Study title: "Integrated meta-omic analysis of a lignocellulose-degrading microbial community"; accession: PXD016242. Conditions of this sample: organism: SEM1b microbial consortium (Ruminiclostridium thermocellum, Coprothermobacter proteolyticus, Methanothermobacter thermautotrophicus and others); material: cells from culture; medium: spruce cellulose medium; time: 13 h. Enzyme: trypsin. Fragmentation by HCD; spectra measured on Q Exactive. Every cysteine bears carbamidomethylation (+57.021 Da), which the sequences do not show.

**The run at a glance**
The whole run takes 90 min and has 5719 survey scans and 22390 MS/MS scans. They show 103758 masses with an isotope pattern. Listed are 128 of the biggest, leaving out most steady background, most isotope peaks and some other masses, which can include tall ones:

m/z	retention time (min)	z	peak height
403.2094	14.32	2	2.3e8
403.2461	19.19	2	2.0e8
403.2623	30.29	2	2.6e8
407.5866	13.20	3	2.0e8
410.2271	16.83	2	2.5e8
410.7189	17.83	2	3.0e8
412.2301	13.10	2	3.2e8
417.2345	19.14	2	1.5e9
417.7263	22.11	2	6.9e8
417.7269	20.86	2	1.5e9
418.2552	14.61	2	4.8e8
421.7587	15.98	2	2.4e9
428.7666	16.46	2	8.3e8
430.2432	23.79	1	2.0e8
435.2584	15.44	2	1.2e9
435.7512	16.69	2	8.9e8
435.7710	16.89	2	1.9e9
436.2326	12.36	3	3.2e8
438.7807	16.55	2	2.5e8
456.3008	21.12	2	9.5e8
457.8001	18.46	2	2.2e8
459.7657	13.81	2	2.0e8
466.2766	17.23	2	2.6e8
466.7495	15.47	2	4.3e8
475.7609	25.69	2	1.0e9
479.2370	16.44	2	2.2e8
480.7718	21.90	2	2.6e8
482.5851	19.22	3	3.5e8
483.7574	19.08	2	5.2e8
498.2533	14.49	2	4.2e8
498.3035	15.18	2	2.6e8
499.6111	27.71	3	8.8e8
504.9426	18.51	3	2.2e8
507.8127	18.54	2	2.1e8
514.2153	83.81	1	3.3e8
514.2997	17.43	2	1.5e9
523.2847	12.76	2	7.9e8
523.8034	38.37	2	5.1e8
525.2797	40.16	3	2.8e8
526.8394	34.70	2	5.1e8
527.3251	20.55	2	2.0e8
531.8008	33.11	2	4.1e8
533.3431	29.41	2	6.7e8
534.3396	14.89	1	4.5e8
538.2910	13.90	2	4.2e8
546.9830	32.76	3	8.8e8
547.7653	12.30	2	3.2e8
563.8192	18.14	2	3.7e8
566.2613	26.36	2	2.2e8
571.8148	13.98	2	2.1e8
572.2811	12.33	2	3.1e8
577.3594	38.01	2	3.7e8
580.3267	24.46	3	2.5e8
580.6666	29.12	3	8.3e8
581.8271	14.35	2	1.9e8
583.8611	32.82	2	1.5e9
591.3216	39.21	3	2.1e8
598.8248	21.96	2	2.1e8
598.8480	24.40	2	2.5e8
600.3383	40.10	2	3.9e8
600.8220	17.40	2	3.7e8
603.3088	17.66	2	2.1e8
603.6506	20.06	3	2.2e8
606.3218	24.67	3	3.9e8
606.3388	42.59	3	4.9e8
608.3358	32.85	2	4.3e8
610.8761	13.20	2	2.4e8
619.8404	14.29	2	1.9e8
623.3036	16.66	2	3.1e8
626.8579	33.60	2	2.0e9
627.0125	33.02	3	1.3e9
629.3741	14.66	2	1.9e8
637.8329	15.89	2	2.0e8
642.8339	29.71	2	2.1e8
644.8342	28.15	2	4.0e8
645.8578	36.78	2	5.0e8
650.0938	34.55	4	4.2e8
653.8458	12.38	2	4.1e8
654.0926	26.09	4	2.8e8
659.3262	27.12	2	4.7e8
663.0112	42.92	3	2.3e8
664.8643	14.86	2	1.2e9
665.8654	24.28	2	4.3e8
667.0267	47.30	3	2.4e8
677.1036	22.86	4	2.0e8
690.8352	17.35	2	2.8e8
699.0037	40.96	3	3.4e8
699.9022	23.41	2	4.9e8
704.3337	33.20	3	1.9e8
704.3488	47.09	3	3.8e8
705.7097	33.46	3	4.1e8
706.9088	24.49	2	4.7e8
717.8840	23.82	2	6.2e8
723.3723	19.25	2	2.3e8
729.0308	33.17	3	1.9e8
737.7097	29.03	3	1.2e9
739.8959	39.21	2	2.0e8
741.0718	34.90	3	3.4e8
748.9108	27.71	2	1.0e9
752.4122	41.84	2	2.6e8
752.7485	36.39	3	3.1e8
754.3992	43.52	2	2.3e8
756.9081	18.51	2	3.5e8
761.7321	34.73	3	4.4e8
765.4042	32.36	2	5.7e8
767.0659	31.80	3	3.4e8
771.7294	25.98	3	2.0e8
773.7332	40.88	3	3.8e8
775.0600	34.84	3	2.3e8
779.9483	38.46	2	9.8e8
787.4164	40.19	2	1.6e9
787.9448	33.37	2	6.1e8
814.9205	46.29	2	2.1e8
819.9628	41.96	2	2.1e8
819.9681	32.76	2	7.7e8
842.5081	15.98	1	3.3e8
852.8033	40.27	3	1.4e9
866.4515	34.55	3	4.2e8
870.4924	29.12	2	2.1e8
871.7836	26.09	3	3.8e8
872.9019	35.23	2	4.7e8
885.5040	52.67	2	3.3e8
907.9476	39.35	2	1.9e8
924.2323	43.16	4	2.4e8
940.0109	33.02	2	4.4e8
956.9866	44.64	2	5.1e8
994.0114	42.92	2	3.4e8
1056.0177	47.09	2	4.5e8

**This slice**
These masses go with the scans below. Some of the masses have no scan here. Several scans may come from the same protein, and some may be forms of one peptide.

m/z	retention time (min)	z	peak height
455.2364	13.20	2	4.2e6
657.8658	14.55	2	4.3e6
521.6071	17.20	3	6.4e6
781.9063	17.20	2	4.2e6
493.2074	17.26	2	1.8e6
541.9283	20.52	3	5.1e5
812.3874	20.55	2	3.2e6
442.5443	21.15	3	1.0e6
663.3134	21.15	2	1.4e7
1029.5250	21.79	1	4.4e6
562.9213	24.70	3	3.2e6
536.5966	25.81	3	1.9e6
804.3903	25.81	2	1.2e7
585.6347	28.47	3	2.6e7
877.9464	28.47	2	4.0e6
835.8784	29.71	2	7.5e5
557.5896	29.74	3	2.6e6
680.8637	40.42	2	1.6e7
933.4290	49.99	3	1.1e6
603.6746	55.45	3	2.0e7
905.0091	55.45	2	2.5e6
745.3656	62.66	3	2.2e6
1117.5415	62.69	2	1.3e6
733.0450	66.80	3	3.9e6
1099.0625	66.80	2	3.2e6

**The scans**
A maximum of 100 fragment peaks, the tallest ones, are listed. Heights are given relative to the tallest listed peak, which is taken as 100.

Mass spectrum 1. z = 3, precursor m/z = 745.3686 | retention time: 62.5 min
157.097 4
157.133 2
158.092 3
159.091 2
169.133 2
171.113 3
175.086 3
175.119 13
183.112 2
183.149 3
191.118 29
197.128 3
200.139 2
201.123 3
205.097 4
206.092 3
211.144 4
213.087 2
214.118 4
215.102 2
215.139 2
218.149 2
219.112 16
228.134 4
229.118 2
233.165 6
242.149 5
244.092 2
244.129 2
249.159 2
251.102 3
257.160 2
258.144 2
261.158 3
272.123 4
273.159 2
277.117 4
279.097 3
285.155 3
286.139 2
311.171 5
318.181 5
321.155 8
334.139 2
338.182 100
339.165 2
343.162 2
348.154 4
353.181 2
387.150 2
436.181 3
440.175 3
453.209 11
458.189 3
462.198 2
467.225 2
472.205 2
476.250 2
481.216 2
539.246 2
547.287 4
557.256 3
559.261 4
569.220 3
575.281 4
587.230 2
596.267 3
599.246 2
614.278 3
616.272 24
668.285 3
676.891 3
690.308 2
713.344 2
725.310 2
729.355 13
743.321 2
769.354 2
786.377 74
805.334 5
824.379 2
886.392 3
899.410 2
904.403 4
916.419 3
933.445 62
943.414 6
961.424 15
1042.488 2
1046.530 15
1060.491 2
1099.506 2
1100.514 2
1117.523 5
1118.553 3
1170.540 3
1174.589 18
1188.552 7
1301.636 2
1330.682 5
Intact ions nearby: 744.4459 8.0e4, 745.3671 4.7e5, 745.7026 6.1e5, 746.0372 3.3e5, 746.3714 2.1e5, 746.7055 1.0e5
Fragment matches:
- internal VG, 157.097
- y1-NH3, 158.092
- internal GI, 171.113
- y1, 175.119
- a2, 191.118
- internal ID-CO, 201.123
- internal FG, 205.097
- internal GVG, 214.118
- internal DV, 215.102
- b2, 219.112
- internal GGI, 228.134
- internal ID, 229.118
- internal LF-CO, 233.165
- internal GAL, 242.149
- internal EGG, 244.092
- internal YD-CO, 251.102
- internal LF, 261.158
- internal DVG, 272.123
- internal FE, 277.117
- internal YD, 279.097
- internal GVGA, 285.155
- internal GID, 286.139
- internal LFG, 318.181
- y2-NH3, 321.155
- internal FEG, 334.139
- y2, 338.182
- internal GGID, 343.162
- b3, 348.154
- internal DDVG, 387.150
- y3-NH3, 436.181
- y3, 453.209
- b5, 462.198
- y7 2+, 467.225
- a6, 547.287
- b6, 575.281
- y4-NH3, 599.246
- y4, 616.272
- b7, 690.308
- y5, 729.355
- y6-NH3, 769.354
- y6, 786.377
- b8, 805.334
- b9-H2O, 886.392
- b9, 904.403
- y7-NH3, 916.419
- y7, 933.445
- b10-H2O, 943.414
- b10, 961.424
- b11-H2O, 1042.488
- y8, 1046.530
- b11, 1060.491
- b12-H2O, 1099.506
- b12-H2O 13C, 1100.514
- b12, 1117.523
- b13-H2O, 1170.540
- y10, 1174.589
- b13, 1188.552
- b14, 1301.636
- y12, 1330.682
Plausible peptides:
  AFEGGIDDVGVGALFGLYDYR, 0.90
Source protein: Biotin and thiamin synthesis associated (Cthe_0654, A3DD60, Acetivibrio thermocellus)

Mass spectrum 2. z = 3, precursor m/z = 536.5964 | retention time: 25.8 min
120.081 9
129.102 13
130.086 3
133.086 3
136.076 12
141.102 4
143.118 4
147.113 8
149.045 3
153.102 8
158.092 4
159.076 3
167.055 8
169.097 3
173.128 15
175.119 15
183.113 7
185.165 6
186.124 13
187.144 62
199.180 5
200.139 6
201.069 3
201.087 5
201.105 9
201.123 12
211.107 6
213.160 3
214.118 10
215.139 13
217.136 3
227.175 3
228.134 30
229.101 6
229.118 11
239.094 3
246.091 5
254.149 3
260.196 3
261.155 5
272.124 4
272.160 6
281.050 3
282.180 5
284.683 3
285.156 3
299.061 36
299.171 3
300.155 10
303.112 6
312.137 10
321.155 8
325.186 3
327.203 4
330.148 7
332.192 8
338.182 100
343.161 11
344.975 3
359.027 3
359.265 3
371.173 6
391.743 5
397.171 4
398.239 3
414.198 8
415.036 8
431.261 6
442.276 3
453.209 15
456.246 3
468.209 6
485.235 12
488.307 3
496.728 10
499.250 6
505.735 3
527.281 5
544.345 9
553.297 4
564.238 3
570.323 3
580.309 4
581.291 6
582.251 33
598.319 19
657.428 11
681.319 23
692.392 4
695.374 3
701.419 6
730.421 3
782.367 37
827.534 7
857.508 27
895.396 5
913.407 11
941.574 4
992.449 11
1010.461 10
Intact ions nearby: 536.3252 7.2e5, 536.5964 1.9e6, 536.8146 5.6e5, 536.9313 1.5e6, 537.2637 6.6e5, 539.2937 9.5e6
Fragment matches:
- immonium Y, 136.076
- internal AP-CO, 141.102
- y1-NH3, 158.092
- internal AP, 169.097
- internal TV-CO, 173.128
- y1, 175.119
- internal TV-H2O, 183.113
- internal NV-CO, 186.124
- a2, 200.139
- internal EA, 201.087
- internal PM-CO, 201.105
- internal TV, 201.123
- b2-NH3, 211.107
- internal NV, 214.118
- b2, 228.134
- internal PM, 229.101
- internal VE, 229.118
- internal EAA, 272.124
- internal VEA, 300.155
- internal PMT-H2O, 312.137
- y2-NH3, 321.155
- b3, 327.203
- internal PMT, 330.148
- y2, 338.182
- internal NVE, 343.161
- internal AAPM, 371.173
- internal NVEA, 414.198
- y3, 453.209
- b4, 456.246
- y8-H2O 2+, 496.728
- y8 2+, 505.735
- b5, 527.281
- y4-H2O, 564.238
- a6, 570.323
- b6-H2O, 580.309
- b6-NH3, 581.291
- y4, 582.251
- b6, 598.319
- y5, 681.319
- b7, 695.374
- y6, 782.367
- y7-H2O, 895.396
- y7, 913.407
- y8-H2O, 992.449
- y8, 1010.461
Plausible peptides:
  INVEAAPMTVEDYR, 0.99
Source protein: Biotin and thiamin synthesis associated (Cthe_0654, A3DD60, Acetivibrio thermocellus)
Probable second peptide in the scan: TLGVNVEVLK, 2+, precursor 536.32. Ions: y1 147.113, b2 215.139, y2 260.196, b3 272.160, y3 359.265, y4 488.307, y6 701.419, y8 857.508

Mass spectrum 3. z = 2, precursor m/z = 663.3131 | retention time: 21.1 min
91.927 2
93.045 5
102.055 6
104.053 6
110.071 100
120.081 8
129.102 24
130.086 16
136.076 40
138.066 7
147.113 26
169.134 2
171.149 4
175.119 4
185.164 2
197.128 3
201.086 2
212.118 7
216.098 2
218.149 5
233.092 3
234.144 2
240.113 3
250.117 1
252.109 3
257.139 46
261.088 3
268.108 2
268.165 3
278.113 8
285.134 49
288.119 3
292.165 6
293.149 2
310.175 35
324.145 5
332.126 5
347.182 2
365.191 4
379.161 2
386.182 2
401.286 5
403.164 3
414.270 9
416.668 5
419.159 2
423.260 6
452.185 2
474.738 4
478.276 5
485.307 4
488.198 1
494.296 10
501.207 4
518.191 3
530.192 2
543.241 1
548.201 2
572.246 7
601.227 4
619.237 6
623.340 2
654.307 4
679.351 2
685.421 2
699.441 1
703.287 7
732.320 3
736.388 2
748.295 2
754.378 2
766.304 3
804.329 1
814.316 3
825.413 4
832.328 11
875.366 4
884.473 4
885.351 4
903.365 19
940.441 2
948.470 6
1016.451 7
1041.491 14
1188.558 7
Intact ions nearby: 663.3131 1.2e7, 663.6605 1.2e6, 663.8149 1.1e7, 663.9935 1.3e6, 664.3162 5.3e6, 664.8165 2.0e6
Fragment matches:
- immonium E, 102.055
- immonium M, 104.053
- immonium H, 110.071
- immonium F, 120.081
- y1-H2O, 129.102
- y1-NH3, 130.086
- immonium Y, 136.076
- y1, 147.113
- internal EA, 201.086
- a2, 257.139
- internal ME, 261.088
- b2, 285.134
- internal TDA, 288.119
- y2-H2O, 292.165
- y2-NH3, 293.149
- y2, 310.175
- internal AME, 332.126
- b3, 386.182
- internal AMEA, 403.164
- b7 2+, 416.668
- internal TDAM, 419.159
- y3, 423.260
- b8 2+, 452.185
- y4, 494.296
- b4, 501.207
- b5, 572.246
- y5, 623.340
- precursor-H2O 2+, 654.307
- b6, 703.287
- y6, 754.378
- a7, 804.329
- b7-H2O, 814.316
- y7, 825.413
- b7, 832.328
- a8, 875.366
- b8-H2O, 885.351
- b8, 903.365
- y8, 940.441
- b9, 1016.451
- y9, 1041.491
- y10, 1188.558
Plausible peptides:
  HFTDAMEAIYK, 0.99
Source protein: Biotin and thiamin synthesis associated (Cthe_0654, A3DD60, Acetivibrio thermocellus)

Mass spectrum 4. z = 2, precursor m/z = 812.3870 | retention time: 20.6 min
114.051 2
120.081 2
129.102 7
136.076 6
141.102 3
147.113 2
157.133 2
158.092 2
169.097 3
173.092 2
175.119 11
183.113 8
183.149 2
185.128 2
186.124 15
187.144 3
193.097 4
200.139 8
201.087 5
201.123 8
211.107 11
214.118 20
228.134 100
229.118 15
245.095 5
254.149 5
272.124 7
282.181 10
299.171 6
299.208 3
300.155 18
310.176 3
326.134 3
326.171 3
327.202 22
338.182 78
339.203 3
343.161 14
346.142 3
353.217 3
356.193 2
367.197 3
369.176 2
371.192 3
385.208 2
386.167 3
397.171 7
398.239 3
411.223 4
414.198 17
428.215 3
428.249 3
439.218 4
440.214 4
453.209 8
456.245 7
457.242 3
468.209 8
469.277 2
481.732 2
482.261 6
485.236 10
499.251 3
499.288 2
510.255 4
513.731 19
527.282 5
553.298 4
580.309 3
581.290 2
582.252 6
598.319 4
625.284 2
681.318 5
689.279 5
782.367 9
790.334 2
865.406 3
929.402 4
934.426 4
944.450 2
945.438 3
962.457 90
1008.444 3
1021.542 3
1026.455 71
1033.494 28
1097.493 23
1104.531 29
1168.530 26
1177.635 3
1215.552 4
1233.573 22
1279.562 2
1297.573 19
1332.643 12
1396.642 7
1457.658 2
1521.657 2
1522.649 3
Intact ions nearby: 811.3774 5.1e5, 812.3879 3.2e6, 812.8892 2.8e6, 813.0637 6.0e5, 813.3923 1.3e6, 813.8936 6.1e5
Against scan 2, this peptide measures about 15.99 Da heavier. The peaks in common include scan 2's b5, b6, y1, y2, y3, y4, y5 and y6. Shifted by that mass, divided by the ion's charge: that scan's y7 to 929.402, y8 to 1026.455, y8 2+ to 513.731.
Fragment matches:
- immonium Y, 136.076
- internal AP-CO, 141.102
- y1-NH3, 158.092
- internal AP, 169.097
- internal EA-CO, 173.092
- y1, 175.119
- internal TV-H2O, 183.113
- internal NV-CO, 186.124
- a2, 200.139
- internal EA, 201.087
- internal TV, 201.123
- b2-NH3, 211.107
- internal NV, 214.118
- b2, 228.134
- internal VE, 229.118
- internal PM[+15.9949], 245.095
- internal EAA, 272.124
- a3, 299.208
- internal VEA, 300.155
- b3-NH3, 310.176
- b3, 327.202
- y2, 338.182
- internal NVE, 343.161
- internal PM[+15.9949]T, 346.142
- internal EAAP, 369.176
- internal VEAA, 371.192
- internal NVEA, 414.198
- a4, 428.249
- b4-NH3, 439.218
- y3, 453.209
- b4, 456.245
- y8-CH4SO 2+, 481.732
- a5, 499.288
- b5-NH3, 510.255
- y8 2+, 513.731
- b5, 527.282
- b6-H2O, 580.309
- b6-NH3, 581.290
- y4, 582.252
- b6, 598.319
- y5, 681.318
- internal PM[+15.9949]TVED, 689.279
- y6, 782.367
- y7-CH4SO, 865.406
- y7, 929.402
- y8-CH4SO, 962.457
- y8-H2O, 1008.444
- y8, 1026.455
- y9-CH4SO, 1033.494
- y9, 1097.493
- y10-CH4SO, 1104.531
- y10, 1168.530
- y11-CH4SO, 1233.573
- y11-H2O, 1279.562
- y11, 1297.573
- y12-CH4SO, 1332.643
- y12, 1396.642
Plausible peptides:
  INVEAAPM[+15.9949]TVEDYR, 0.99
Source protein: Biotin and thiamin synthesis associated (Cthe_0654, A3DD60, Acetivibrio thermocellus)

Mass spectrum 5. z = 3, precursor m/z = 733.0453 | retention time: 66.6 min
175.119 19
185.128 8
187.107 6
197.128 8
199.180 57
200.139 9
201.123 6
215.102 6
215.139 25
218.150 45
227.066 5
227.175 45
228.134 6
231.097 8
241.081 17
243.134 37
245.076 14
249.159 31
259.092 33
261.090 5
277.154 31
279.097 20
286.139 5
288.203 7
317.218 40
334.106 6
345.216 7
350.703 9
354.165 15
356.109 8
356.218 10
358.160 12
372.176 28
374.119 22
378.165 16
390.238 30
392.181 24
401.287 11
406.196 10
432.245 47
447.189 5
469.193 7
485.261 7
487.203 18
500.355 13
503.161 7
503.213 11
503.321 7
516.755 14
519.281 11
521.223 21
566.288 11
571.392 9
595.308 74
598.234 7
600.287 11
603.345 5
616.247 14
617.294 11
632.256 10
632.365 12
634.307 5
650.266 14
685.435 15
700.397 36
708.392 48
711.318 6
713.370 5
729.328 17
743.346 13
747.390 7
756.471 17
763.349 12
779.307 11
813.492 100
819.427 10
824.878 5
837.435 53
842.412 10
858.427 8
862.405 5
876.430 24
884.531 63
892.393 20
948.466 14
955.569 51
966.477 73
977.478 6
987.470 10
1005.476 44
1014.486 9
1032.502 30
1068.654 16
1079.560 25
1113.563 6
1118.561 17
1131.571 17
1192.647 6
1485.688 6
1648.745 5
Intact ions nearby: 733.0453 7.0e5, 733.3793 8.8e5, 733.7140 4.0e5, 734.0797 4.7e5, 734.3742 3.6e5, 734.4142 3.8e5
Fragment matches:
- a2, 199.180
- y2-H2O, 200.139
- y2-NH3, 201.123
- y2, 218.150
- b2, 227.175
- internal DVA, 286.139
- y3, 317.218
- internal EEL-H2O, 354.165
- internal EDE-H2O, 356.109
- internal ELL, 356.218
- internal LED, 358.160
- internal EEL, 372.176
- internal EDE, 374.119
- internal YDV, 378.165
- b3, 390.238
- internal LYD, 392.181
- internal YLE, 406.196
- y4, 432.245
- internal EELL, 485.261
- internal LEDE, 487.203
- internal EDEE, 503.161
- b4, 503.321
- internal LYLE, 519.281
- internal YLED, 521.223
- y5, 595.308
- b5, 632.365
- y6, 708.392
- b6, 747.390
- y7-H2O, 819.427
- y7, 837.435
- b7-H2O, 858.427
- b7, 876.430
- y8-H2O, 948.466
- y8, 966.477
- a8, 977.478
- b8-H2O, 987.470
- b8, 1005.476
- y9, 1079.560
- b9, 1118.561
- y10, 1192.647
Plausible peptides:
  LLYLEDEELLEELYDVAK, 0.99
Source protein: Biotin and thiamin synthesis associated (Cthe_0654, A3DD60, Acetivibrio thermocellus)

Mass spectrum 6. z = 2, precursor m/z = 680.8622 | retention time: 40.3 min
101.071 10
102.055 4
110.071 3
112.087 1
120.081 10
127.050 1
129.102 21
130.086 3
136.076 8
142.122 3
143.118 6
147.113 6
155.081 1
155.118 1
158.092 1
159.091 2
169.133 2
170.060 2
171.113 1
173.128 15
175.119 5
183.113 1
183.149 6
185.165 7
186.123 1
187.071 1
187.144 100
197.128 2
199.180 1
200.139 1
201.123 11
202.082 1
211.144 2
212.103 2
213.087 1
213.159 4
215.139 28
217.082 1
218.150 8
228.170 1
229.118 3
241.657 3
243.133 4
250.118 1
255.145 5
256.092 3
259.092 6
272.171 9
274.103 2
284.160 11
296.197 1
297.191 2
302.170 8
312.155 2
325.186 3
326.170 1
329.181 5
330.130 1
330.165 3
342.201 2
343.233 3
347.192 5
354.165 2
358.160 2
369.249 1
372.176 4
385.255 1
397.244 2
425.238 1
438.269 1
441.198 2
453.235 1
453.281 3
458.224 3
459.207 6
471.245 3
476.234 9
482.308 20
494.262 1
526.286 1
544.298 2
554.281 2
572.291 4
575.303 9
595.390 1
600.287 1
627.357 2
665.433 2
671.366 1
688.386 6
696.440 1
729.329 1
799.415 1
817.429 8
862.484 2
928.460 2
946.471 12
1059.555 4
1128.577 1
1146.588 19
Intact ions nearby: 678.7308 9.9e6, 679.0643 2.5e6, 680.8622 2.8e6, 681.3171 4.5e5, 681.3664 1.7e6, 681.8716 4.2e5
Fragment matches:
- immonium E, 102.055
- y1-H2O, 129.102
- y1-NH3, 130.086
- y1, 147.113
- internal IV-CO, 185.165
- a2, 187.144
- b2-H2O, 197.128
- y2-H2O, 200.139
- y2-NH3, 201.123
- internal IV, 213.159
- b2, 215.139
- y2, 218.150
- internal VE, 229.118
- internal LE, 243.133
- internal EE, 259.092
- b3-H2O, 284.160
- b3, 302.170
- y3-H2O, 329.181
- internal EEA, 330.130
- y3-NH3, 330.165
- internal EIV, 342.201
- y3, 347.192
- internal LEE-H2O, 354.165
- internal VEE, 358.160
- internal LEE, 372.176
- b4-H2O, 397.244
- y4-H2O, 458.224
- y4-NH3, 459.207
- internal EEIV, 471.245
- y4, 476.234
- b5-H2O, 526.286
- b5, 544.298
- y5, 575.303
- y6-NH3, 671.366
- y6, 688.386
- y7-H2O, 799.415
- y7, 817.429
- y8-H2O, 928.460
- y8, 946.471
- y9, 1059.555
- y10-H2O, 1128.577
- y10, 1146.588
Plausible peptides:
  TLSLEEIVEEAK, 0.99
Source protein: Biotin and thiamin synthesis associated (Cthe_0654, A3DD60, Acetivibrio thermocellus)

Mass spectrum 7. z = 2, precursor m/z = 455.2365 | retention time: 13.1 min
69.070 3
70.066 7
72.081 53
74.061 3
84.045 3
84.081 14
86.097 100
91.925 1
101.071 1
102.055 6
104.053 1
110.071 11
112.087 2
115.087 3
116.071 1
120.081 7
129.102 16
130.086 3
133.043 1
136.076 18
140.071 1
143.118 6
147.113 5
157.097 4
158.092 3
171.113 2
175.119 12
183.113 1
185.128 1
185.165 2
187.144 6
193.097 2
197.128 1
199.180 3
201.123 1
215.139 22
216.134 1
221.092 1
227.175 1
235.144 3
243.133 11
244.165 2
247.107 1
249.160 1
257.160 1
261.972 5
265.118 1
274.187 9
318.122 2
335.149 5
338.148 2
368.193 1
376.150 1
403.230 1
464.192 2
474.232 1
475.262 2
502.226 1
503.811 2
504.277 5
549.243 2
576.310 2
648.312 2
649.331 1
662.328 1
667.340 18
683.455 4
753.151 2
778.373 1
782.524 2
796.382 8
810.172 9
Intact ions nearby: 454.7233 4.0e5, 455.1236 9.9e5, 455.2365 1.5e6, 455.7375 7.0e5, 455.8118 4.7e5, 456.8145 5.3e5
Fragment matches:
- immonium V, 72.081
- immonium T, 74.061
- immonium E-H2O, 84.045
- immonium L/I, 86.097
- immonium E, 102.055
- immonium R-NH3, 112.087
- immonium Y, 136.076
- y1-NH3, 158.092
- y1, 175.119
- a2, 215.139
- b2, 243.133
- internal YT-H2O, 247.107
- y2-NH3, 257.160
- internal YT, 265.118
- y2, 274.187
- y3, 403.230
- y4, 504.277
- y5-H2O, 649.331
- y5, 667.340
- y6-H2O, 778.373
- y6, 796.382
Plausible peptides:
  IEYTEVR, 0.99
Source protein: Hydrogenase, Fe-only (Cthe_0342, A3DCA1, Acetivibrio thermocellus)

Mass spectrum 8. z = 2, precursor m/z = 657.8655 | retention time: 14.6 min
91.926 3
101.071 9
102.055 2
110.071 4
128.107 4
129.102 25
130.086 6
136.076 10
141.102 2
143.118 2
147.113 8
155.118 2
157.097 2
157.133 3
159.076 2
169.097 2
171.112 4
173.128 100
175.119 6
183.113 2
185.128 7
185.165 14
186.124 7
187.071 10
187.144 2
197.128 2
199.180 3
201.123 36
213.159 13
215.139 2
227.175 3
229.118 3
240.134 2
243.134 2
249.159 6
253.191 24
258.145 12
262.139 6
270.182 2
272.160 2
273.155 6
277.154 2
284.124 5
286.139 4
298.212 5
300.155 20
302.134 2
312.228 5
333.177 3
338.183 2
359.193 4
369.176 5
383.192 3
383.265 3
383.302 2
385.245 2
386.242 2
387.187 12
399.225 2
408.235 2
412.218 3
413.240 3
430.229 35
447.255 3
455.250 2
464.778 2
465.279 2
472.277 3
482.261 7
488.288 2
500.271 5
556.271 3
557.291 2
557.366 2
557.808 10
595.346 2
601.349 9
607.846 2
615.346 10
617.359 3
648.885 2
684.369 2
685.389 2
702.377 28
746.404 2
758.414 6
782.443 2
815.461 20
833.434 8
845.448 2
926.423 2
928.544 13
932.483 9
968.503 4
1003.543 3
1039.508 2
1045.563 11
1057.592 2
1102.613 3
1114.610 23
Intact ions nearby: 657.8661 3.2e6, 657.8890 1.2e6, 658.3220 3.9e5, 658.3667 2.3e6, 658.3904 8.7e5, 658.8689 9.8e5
Fragment matches:
- immonium E, 102.055
- y1-H2O, 129.102
- y1-NH3, 130.086
- internal PA-CO, 141.102
- y1, 147.113
- internal VG, 157.097
- internal GE-CO, 159.076
- internal PA, 169.097
- a2, 173.128
- b2-H2O, 183.113
- internal GK, 186.124
- internal GE, 187.071
- internal LL-CO, 199.180
- b2, 201.123
- internal EL-CO, 215.139
- internal LL, 227.175
- b3-H2O, 240.134
- internal EL, 243.134
- b3, 258.145
- y2, 262.139
- internal SGK, 273.155
- internal PAD, 284.124
- internal VGE, 286.139
- internal GEL, 300.155
- y3, 333.177
- a4, 359.193
- b4-H2O, 369.176
- internal LSGK, 386.242
- b4, 387.187
- y8-H2O 2+, 399.225
- y8 2+, 408.235
- y4-H2O, 412.218
- internal GELL, 413.240
- y4, 430.229
- y9 2+, 464.778
- y9 2+ 13C, 465.279
- a5, 472.277
- b5-H2O, 482.261
- b5, 500.271
- y11 2+, 557.808
- b6-H2O, 595.346
- y6, 615.346
- y7-H2O, 684.369
- y7, 702.377
- y8, 815.461
- y9, 928.544
- y10, 1057.592
- y11, 1114.610
Plausible peptides:
  TVGELLSGKPADK, 0.99
Source protein: Hydrogenase, Fe-only (Cthe_0342, A3DCA1, Acetivibrio thermocellus)

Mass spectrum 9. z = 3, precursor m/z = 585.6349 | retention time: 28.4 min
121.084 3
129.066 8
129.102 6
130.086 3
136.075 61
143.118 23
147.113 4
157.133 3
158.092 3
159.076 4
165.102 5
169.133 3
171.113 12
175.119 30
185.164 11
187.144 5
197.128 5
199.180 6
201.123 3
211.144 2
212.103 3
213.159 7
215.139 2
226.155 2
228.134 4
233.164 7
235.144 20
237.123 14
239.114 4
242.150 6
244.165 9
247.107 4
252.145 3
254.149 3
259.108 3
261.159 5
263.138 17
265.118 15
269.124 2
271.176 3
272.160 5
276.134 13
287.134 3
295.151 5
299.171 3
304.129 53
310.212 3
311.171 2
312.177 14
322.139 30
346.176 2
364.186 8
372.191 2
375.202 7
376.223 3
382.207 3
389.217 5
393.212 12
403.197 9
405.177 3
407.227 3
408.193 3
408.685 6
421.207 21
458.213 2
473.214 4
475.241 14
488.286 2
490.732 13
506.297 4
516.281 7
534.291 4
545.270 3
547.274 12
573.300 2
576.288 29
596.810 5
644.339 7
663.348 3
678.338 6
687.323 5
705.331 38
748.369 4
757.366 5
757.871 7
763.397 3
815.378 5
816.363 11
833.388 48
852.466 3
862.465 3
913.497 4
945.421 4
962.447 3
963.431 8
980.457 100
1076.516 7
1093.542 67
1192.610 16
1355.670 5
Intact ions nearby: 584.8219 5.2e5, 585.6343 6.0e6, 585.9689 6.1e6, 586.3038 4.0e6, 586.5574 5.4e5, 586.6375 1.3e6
Fragment matches:
- b2, 129.066
- immonium Y, 136.075
- internal GI-CO, 143.118
- y1-NH3, 158.092
- internal GT, 159.076
- internal GI, 171.113
- y1, 175.119
- internal VI-CO, 185.164
- internal VI, 213.159
- internal GIG, 228.134
- internal IF-CO, 233.164
- internal YV-CO, 235.144
- internal TY-CO, 237.123
- b3, 242.150
- internal TY-H2O, 247.107
- internal IGT-H2O, 254.149
- internal IF, 261.159
- internal YV, 263.138
- internal TY, 265.118
- a4, 271.176
- internal IGT, 272.160
- internal FQ, 276.134
- y2-NH3, 295.151
- b4, 299.171
- internal GTY-H2O, 304.129
- y2, 312.177
- internal GTY, 322.139
- internal TYV-H2O, 346.176
- internal TYV, 364.186
- internal YVI, 376.223
- b5-H2O, 382.207
- internal IFQ, 389.217
- internal FQE, 405.177
- y6-H2O 2+, 408.193
- y6-NH3 2+, 408.685
- internal GTYV, 421.207
- y3-NH3, 458.213
- y3, 475.241
- internal VIFQ, 488.286
- y7 2+, 490.732
- b6-H2O, 545.270
- y8 2+, 547.274
- y4, 576.288
- y9 2+, 596.810
- b7-H2O, 644.339
- y10 2+, 678.338
- y5-H2O, 687.323
- y5, 705.331
- y12-H2O 2+, 748.369
- y6-H2O, 815.378
- y6-NH3, 816.363
- y6, 833.388
- y7-H2O, 962.447
- y7-NH3, 963.431
- y7, 980.457
- y8-NH3, 1076.516
- y8, 1093.542
- y9, 1192.610
- y10, 1355.670
Plausible peptides:
  AGIGTYVIFQETYHR, 0.99
Source protein: Biotin and thiamin synthesis associated (Cthe_0654, A3DD60, Acetivibrio thermocellus)

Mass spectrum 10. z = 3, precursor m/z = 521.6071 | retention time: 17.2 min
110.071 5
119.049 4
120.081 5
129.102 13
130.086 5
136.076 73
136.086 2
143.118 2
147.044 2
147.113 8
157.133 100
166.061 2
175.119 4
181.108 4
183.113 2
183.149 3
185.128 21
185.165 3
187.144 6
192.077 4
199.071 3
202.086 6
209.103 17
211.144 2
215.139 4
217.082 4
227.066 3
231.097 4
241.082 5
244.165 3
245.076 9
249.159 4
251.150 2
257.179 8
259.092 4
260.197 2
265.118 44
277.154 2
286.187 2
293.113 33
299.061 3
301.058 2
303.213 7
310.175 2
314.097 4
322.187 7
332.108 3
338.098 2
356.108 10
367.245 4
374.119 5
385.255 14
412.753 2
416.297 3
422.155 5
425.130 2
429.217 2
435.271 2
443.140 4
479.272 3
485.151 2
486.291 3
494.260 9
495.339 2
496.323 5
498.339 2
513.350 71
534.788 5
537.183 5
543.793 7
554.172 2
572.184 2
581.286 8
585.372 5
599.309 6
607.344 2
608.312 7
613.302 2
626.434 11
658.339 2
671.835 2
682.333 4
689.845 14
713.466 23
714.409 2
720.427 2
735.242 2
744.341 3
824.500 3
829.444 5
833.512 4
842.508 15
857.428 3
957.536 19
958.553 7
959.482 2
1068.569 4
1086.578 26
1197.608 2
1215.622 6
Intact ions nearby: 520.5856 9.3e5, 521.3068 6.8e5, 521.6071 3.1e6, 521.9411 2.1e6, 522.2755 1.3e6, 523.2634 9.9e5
Fragment matches:
- y1-H2O, 129.102
- y1-NH3, 130.086
- immonium Y, 136.076
- y1, 147.113
- a2, 157.133
- internal LP-CO, 183.149
- b2, 185.128
- internal ES-H2O, 199.071
- internal LP, 211.144
- internal ES, 217.082
- internal ED-H2O, 227.066
- internal EE-CO, 231.097
- internal EE-H2O, 241.082
- internal ED, 245.076
- internal IY-CO, 249.159
- y4 2+, 257.179
- internal EE, 259.092
- internal YE-CO, 265.118
- internal IY, 277.154
- y2-NH3, 286.187
- internal YE, 293.113
- y2, 303.213
- internal DES-H2O, 314.097
- internal DES, 332.108
- internal EED-H2O, 356.108
- internal PIR, 367.245
- internal EED, 374.119
- y7-H2O 2+, 412.753
- y3, 416.297
- internal YEE, 422.155
- y8 2+, 479.272
- y4-H2O, 495.339
- y4-NH3, 496.323
- y4, 513.350
- y9-H2O 2+, 534.788
- internal YEED, 537.183
- y9 2+, 543.793
- y10-H2O 2+, 599.309
- y10 2+, 608.312
- y5, 626.434
- y11 2+, 689.845
- y6, 713.466
- y7-H2O, 824.500
- y7, 842.508
- y8, 957.536
- y9-H2O, 1068.569
- y9, 1086.578
- y10-H2O, 1197.608
- y10, 1215.622
Plausible peptides:
  AIYEEDESLPIRK, 0.99
Source protein: Hydrogenase, Fe-only (Cthe_0342, A3DCA1, Acetivibrio thermocellus)

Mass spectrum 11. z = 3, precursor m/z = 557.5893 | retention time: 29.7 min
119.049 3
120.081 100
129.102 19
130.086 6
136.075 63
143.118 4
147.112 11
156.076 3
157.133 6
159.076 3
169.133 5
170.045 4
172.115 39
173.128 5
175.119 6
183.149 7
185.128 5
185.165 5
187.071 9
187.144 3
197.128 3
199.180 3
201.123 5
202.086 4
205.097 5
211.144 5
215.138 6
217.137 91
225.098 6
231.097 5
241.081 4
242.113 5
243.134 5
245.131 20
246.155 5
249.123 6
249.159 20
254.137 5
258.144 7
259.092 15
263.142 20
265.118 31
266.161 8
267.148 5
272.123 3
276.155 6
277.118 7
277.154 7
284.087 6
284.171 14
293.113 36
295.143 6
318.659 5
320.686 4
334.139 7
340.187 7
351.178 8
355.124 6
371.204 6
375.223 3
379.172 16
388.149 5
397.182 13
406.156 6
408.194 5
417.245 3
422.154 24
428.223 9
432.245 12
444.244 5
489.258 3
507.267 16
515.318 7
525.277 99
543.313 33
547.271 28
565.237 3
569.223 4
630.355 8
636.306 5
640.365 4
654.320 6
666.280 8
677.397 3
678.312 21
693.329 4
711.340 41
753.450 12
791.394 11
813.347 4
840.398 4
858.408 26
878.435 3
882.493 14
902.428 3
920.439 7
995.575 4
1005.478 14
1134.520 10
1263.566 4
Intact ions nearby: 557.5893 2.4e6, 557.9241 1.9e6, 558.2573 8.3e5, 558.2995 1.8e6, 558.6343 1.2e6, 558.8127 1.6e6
Fragment matches:
- immonium F, 120.081
- y1-H2O, 129.102
- y1-NH3, 130.086
- immonium Y, 136.075
- y1, 147.112
- internal GE-CO, 159.076
- internal GE, 187.071
- internal FG, 205.097
- a2, 217.137
- internal SH, 225.098
- internal EE-CO, 231.097
- internal EE-H2O, 241.081
- internal PGS, 242.113
- b2, 245.131
- internal EF-CO, 249.123
- internal LY-CO, 249.159
- y5-H2O 2+, 254.137
- internal EE, 259.092
- y5 2+, 263.142
- internal YE-CO, 265.118
- y2-H2O, 266.161
- internal FF-CO, 267.148
- internal EF, 277.118
- internal LY, 277.154
- y2, 284.171
- internal YE, 293.113
- internal FF, 295.143
- y6-H2O 2+, 318.659
- internal FGE, 334.139
- y3, 371.204
- internal PGSH, 379.172
- b3, 408.194
- internal YEE, 422.154
- y4, 428.223
- y5-H2O, 507.267
- y5, 525.277
- internal YEEF, 569.223
- y6-H2O, 636.306
- y6, 654.320
- b5, 666.280
- y7-H2O, 693.329
- y7, 711.340
- b6, 813.347
- y8-H2O, 840.398
- y8, 858.408
- y9, 1005.478
- y10, 1134.520
- y11, 1263.566
Plausible peptides:
  MLYEEFFGEPGSHK, 0.99
Source protein: Hydrogenase, Fe-only (Cthe_0342, A3DCA1, Acetivibrio thermocellus)

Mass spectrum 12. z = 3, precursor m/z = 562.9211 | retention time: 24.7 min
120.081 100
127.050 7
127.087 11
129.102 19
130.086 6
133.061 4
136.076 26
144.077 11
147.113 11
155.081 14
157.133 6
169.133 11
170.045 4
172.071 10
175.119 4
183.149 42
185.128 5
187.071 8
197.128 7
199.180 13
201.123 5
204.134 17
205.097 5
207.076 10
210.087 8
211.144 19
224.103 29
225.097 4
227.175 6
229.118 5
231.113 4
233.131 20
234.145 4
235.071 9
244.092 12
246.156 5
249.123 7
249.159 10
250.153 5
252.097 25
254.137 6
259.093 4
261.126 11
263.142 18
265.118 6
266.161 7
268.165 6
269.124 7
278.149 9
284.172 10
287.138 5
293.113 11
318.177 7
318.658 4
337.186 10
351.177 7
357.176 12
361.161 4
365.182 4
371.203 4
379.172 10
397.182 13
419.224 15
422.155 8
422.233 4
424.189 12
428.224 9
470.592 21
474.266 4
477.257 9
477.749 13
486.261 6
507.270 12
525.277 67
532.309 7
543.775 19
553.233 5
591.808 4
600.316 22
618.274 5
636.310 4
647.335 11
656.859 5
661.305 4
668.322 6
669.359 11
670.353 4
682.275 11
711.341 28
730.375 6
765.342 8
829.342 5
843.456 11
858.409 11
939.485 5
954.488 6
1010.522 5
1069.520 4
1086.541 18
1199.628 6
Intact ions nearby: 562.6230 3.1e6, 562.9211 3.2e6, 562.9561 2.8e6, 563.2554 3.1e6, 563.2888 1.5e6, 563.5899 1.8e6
Compared with scan 11, this peptide measures about 16.00 Da heavier. The peaks in common include scan 11's y1, y2, y3, y4, y5, y5 2+, y7 and y8. Shifted by that mass: that scan's b2 to 261.126, b3 to 424.189, b5 to 682.275, b6 to 829.342.
Fragment matches:
- immonium F, 120.081
- y1-H2O, 129.102
- y1-NH3, 130.086
- immonium Y, 136.076
- y1, 147.113
- b2-CH4SO, 197.128
- a2, 233.131
- y5-H2O 2+, 254.137
- b2, 261.126
- y5 2+, 263.142
- y2-H2O, 266.161
- y2, 284.172
- y6-H2O 2+, 318.658
- y3, 371.203
- internal PGSH, 379.172
- internal YEE, 422.155
- b3, 424.189
- y4, 428.224
- y5-H2O, 507.270
- y5, 525.277
- b4, 553.233
- b5-CH4SO, 618.274
- y6-H2O, 636.310
- b5, 682.275
- y7, 711.341
- b6-CH4SO, 765.342
- b6, 829.342
- y8, 858.409
Plausible peptides:
  M[+15.9949]LYEEFFGEPGSHK, 0.99
Source protein: Hydrogenase, Fe-only (Cthe_0342, A3DCA1, Acetivibrio thermocellus)

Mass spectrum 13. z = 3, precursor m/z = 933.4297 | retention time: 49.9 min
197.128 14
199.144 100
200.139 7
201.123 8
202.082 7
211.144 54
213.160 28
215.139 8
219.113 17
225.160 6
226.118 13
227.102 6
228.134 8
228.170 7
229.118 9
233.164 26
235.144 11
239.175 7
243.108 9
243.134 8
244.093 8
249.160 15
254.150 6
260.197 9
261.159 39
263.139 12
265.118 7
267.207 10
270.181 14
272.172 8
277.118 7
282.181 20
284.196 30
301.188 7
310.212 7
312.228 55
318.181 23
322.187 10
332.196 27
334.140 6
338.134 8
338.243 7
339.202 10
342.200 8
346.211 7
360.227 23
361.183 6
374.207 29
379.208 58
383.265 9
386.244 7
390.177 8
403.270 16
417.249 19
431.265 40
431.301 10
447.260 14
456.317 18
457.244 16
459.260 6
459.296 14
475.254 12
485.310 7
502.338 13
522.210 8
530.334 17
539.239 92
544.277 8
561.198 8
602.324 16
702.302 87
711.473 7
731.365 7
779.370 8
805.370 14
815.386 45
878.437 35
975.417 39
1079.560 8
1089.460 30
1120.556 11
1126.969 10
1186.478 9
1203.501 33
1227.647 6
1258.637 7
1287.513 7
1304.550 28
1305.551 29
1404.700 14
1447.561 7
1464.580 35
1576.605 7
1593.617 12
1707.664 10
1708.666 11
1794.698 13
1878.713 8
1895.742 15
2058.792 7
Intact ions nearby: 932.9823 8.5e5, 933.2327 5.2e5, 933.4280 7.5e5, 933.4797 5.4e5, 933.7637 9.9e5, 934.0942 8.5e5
Fragment matches:
- b2, 199.144
- internal SN, 202.082
- internal PL, 211.144
- internal VL, 213.160
- internal FA, 219.113
- internal LF-CO, 233.164
- internal NE, 244.093
- internal LF, 261.159
- internal YT, 265.118
- internal APL, 282.181
- b3, 312.228
- y2, 322.187
- internal LFA, 332.196
- internal VLF, 360.227
- internal PLY, 374.207
- y3, 379.208
- internal VLFA, 431.265
- a4, 431.301
- b4, 459.296
- internal PLYT, 475.254
- a5, 502.338
- y4-NH3, 522.210
- b5, 530.334
- y4, 539.239
- y5, 702.302
- y6, 815.386
- y7, 975.417
- y8, 1089.460
- y9-NH3, 1186.478
- y9, 1203.501
- y10-NH3, 1287.513
- y10, 1304.550
- y10 13C, 1305.551
- y11-NH3, 1447.561
- y11, 1464.580
- y12-NH3, 1576.605
- y12, 1593.617
- y13, 1707.664
- y13 13C, 1708.666
- y14, 1794.698
- y15-NH3, 1878.713
- y15, 1895.742
- y16, 2058.792
Plausible peptides:
  VVLFAPLYTSNECTNNCLYCGFR, 0.99
Source protein: Biotin and thiamin synthesis associated (Cthe_0654, A3DD60, Acetivibrio thermocellus)

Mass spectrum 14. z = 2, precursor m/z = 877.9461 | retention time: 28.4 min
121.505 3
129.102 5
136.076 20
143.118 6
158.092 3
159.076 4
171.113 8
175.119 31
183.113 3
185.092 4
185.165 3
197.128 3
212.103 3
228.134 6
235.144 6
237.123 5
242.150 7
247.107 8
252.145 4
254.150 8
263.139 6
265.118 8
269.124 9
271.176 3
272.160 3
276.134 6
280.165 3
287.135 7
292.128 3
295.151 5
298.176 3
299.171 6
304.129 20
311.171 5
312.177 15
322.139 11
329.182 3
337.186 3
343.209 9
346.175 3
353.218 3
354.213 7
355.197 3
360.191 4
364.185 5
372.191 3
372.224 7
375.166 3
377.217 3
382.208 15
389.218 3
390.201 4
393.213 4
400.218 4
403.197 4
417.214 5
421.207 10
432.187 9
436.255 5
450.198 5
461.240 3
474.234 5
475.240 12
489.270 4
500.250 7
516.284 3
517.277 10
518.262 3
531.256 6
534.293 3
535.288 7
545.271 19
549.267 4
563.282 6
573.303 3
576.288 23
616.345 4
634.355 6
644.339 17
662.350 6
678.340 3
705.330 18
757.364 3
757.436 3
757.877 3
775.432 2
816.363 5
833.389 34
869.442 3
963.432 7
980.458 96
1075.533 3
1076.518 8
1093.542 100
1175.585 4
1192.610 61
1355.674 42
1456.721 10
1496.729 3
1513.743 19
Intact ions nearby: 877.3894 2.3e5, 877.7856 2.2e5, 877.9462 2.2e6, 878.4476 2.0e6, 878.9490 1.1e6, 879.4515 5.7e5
Same neutral mass as scan 9, in a different charge state and at about the same time. Shared peaks include that scan's y4, y5, y6, y7, y8, y9, y10 and y10 2+.
Fragment matches:
- immonium Y, 136.076
- internal GI-CO, 143.118
- y1-NH3, 158.092
- internal GT, 159.076
- internal GI, 171.113
- y1, 175.119
- internal GIG, 228.134
- internal YV-CO, 235.144
- internal TY-CO, 237.123
- b3, 242.150
- internal TY-H2O, 247.107
- internal IGT-H2O, 254.150
- internal YV, 263.139
- internal TY, 265.118
- a4, 271.176
- internal IGT, 272.160
- internal FQ, 276.134
- y2-NH3, 295.151
- b4, 299.171
- internal GTY-H2O, 304.129
- y2, 312.177
- internal GTY, 322.139
- internal GIGT, 329.182
- internal TYV-H2O, 346.175
- internal TYV, 364.185
- a5, 372.224
- b5-H2O, 382.208
- internal IFQ, 389.218
- b5, 400.218
- internal GTYV, 421.207
- y3, 475.240
- internal IFQE, 518.262
- a6, 535.288
- b6-H2O, 545.271
- b6, 563.282
- y4, 576.288
- a7, 634.355
- b7-H2O, 644.339
- b7, 662.350
- y10 2+, 678.340
- y5, 705.330
- b8, 775.432
- y6-NH3, 816.363
- y6, 833.389
- y7-NH3, 963.432
- y7, 980.458
- y8-H2O, 1075.533
- y8-NH3, 1076.518
- y8, 1093.542
- y9-NH3, 1175.585
- y9, 1192.610
- y10, 1355.674
- y11, 1456.721
- y12, 1513.743
Plausible peptides:
  AGIGTYVIFQETYHR, 0.99
Source protein: Biotin and thiamin synthesis associated (Cthe_0654, A3DD60, Acetivibrio thermocellus)

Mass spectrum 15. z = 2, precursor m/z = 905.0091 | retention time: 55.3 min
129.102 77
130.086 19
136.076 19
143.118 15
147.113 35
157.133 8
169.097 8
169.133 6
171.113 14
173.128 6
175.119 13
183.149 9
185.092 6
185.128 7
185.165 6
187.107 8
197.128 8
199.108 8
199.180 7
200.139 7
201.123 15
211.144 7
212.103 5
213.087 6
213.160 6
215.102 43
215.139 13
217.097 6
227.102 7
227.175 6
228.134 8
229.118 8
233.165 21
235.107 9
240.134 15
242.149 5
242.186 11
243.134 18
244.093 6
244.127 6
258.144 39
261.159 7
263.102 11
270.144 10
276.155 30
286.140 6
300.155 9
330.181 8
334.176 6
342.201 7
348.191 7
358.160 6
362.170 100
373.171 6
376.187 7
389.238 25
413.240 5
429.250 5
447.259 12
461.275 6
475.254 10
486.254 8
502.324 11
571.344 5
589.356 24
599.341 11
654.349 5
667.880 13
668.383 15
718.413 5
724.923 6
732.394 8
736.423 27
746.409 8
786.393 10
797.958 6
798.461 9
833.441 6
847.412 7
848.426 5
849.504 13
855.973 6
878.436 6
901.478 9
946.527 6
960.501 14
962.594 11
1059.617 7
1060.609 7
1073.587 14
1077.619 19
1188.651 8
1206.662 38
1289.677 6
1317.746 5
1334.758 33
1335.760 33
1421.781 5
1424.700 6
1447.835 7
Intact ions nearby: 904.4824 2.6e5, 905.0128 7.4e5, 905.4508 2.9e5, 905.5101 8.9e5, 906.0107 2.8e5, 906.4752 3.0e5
Fragment matches:
- y1-H2O, 129.102
- y1-NH3, 130.086
- y1, 147.113
- internal SL-CO, 173.128
- a2, 187.107
- internal LI-CO, 199.180
- internal SL, 201.123
- b2, 215.102
- internal LE-CO, 215.139
- internal FS-H2O, 217.097
- internal LI, 227.175
- internal DL, 229.118
- internal FI-CO, 233.165
- internal FS, 235.107
- internal IK, 242.186
- internal LE, 243.134
- y2-H2O, 258.144
- internal FI, 261.159
- internal DF, 263.102
- y2, 276.155
- internal IFS-H2O, 330.181
- a3, 334.176
- internal DLI, 342.201
- internal IFS, 348.191
- internal EDL, 358.160
- b3, 362.170
- internal KED, 373.171
- internal DFI, 376.187
- y3, 389.238
- a4, 447.259
- internal LIFS, 461.275
- b4, 475.254
- internal IKED, 486.254
- y4, 502.324
- y5-H2O, 571.344
- y5, 589.356
- b11 2+, 654.349
- y11 2+, 667.880
- y11 2+ 13C, 668.383
- y6-H2O, 718.413
- b6, 732.394
- y6, 736.423
- y13 2+, 797.958
- y13 2+ 13C, 798.461
- b7, 847.412
- y7, 849.504
- b8, 960.501
- y8, 962.594
- y9-H2O, 1059.617
- b9, 1073.587
- y9, 1077.619
- y10-H2O, 1188.651
- y10, 1206.662
- b11-H2O, 1289.677
- y11, 1334.758
- y11 13C, 1335.760
- y12, 1447.835
Plausible peptides:
  VDFIKEDLIFSLLEK, 0.99
Source protein: Biotin and thiamin synthesis associated (Cthe_0654, A3DD60, Acetivibrio thermocellus)

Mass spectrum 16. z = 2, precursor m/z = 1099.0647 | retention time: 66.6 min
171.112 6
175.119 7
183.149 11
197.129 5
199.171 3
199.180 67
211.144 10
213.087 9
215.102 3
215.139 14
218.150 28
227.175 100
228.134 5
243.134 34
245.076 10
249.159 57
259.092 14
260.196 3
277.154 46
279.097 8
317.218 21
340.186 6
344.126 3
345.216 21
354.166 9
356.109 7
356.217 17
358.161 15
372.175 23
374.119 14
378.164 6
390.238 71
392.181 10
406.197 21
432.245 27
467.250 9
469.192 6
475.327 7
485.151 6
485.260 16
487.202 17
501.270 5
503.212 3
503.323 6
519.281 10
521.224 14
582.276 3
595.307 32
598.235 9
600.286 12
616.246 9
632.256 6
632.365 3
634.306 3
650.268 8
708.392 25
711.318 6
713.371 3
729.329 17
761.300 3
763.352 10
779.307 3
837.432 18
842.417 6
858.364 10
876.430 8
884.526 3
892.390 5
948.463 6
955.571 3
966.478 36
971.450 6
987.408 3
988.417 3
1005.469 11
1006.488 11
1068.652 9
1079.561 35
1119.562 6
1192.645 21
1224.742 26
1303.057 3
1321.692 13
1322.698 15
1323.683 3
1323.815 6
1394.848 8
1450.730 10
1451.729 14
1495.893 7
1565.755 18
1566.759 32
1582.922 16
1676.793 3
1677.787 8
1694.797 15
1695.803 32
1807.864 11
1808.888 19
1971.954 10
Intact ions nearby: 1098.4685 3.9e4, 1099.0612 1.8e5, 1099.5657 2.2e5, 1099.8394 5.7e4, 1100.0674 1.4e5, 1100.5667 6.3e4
The same neutral mass as scan 5, in a different charge state and at about the same time. The peaks in common include that scan's y3, y4, y5, y6, y7, y8, y9 and y10.
Fragment matches:
- internal VA, 171.112
- a2, 199.180
- internal DV, 215.102
- internal LE-CO, 215.139
- y2, 218.150
- b2, 227.175
- internal LE, 243.134
- internal ED, 245.076
- internal LY-CO, 249.159
- internal EE, 259.092
- internal LY, 277.154
- internal YD, 279.097
- y3, 317.218
- internal EEL-H2O, 354.166
- internal EDE-H2O, 356.109
- internal ELL, 356.217
- internal LED, 358.161
- internal EEL, 372.175
- internal EDE, 374.119
- internal YDV, 378.164
- b3, 390.238
- internal LYD, 392.181
- internal YLE, 406.197
- y4, 432.245
- a4, 475.327
- internal EELL, 485.260
- internal LEDE, 487.202
- b4, 503.323
- internal LYLE, 519.281
- internal YLED, 521.224
- y5, 595.307
- b5, 632.365
- y6, 708.392
- y7, 837.432
- b7, 876.430
- y8-H2O, 948.463
- y8, 966.478
- b8, 1005.469
- y9, 1079.561
- y10, 1192.645
- y11, 1321.692
- y11 13C, 1322.698
- y12, 1450.730
- y12 13C, 1451.729
- y13, 1565.755
- y13 13C, 1566.759
- y14-H2O, 1676.793
- y14, 1694.797
Plausible peptides:
  LLYLEDEELLEELYDVAK, 0.99
Source protein: Biotin and thiamin synthesis associated (Cthe_0654, A3DD60, Acetivibrio thermocellus)

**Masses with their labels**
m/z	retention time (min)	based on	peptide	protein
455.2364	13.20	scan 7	IEYTEVR	Hydrogenase, Fe-only (A3DCA1)
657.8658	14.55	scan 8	TVGELLSGKPADK	Hydrogenase, Fe-only (A3DCA1)
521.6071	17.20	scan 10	AIYEEDESLPIRK	Hydrogenase, Fe-only (A3DCA1)
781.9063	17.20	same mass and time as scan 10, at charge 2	AIYEEDESLPIRK	Hydrogenase, Fe-only (A3DCA1)
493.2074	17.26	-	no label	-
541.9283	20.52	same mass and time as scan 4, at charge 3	INVEAAPM[+15.9949]TVEDYR	Biotin and thiamin synthesis associated (A3DD60)
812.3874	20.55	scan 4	INVEAAPM[+15.9949]TVEDYR	Biotin and thiamin synthesis associated (A3DD60)
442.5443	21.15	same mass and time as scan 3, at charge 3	HFTDAMEAIYK	Biotin and thiamin synthesis associated (A3DD60)
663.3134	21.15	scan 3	HFTDAMEAIYK	Biotin and thiamin synthesis associated (A3DD60)
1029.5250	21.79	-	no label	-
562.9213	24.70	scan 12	M[+15.9949]LYEEFFGEPGSHK	Hydrogenase, Fe-only (A3DCA1)
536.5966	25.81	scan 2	INVEAAPMTVEDYR	Biotin and thiamin synthesis associated (A3DD60)
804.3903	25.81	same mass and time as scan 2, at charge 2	INVEAAPMTVEDYR	Biotin and thiamin synthesis associated (A3DD60)
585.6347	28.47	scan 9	AGIGTYVIFQETYHR	Biotin and thiamin synthesis associated (A3DD60)
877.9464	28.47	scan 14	AGIGTYVIFQETYHR	Biotin and thiamin synthesis associated (A3DD60)
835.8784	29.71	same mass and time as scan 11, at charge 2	MLYEEFFGEPGSHK	Hydrogenase, Fe-only (A3DCA1)
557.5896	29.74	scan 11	MLYEEFFGEPGSHK	Hydrogenase, Fe-only (A3DCA1)
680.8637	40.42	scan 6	TLSLEEIVEEAK	Biotin and thiamin synthesis associated (A3DD60)
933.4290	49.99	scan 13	VVLFAPLYTSNECTNNCLYCGFR	Biotin and thiamin synthesis associated (A3DD60)
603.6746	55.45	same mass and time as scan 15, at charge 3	VDFIKEDLIFSLLEK	Biotin and thiamin synthesis associated (A3DD60)
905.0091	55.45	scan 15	VDFIKEDLIFSLLEK	Biotin and thiamin synthesis associated (A3DD60)
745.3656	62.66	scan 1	AFEGGIDDVGVGALFGLYDYR	Biotin and thiamin synthesis associated (A3DD60)
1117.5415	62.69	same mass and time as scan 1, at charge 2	AFEGGIDDVGVGALFGLYDYR	Biotin and thiamin synthesis associated (A3DD60)
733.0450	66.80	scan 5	LLYLEDEELLEELYDVAK	Biotin and thiamin synthesis associated (A3DD60)
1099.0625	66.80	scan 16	LLYLEDEELLEELYDVAK	Biotin and thiamin synthesis associated (A3DD60)

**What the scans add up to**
- Scans 1, 2, 3, 4, 5, 6, 9, 13, 14, 15 and 16: 8 peptides of Biotin and thiamin synthesis associated (Cthe_0654, A3DD60, Acetivibrio thermocellus). These scans cover residues 5-19, 49-66, 77-99, 109-120, 145-155, 162-175, 180-194 and 219-239 of its 458 residues.
- Scans 7, 8, 10, 11 and 12: 4 peptides of Hydrogenase, Fe-only (Cthe_0342, A3DCA1, Acetivibrio thermocellus). These scans cover residues 431-450, 530-542 and 551-564 of its 582 residues.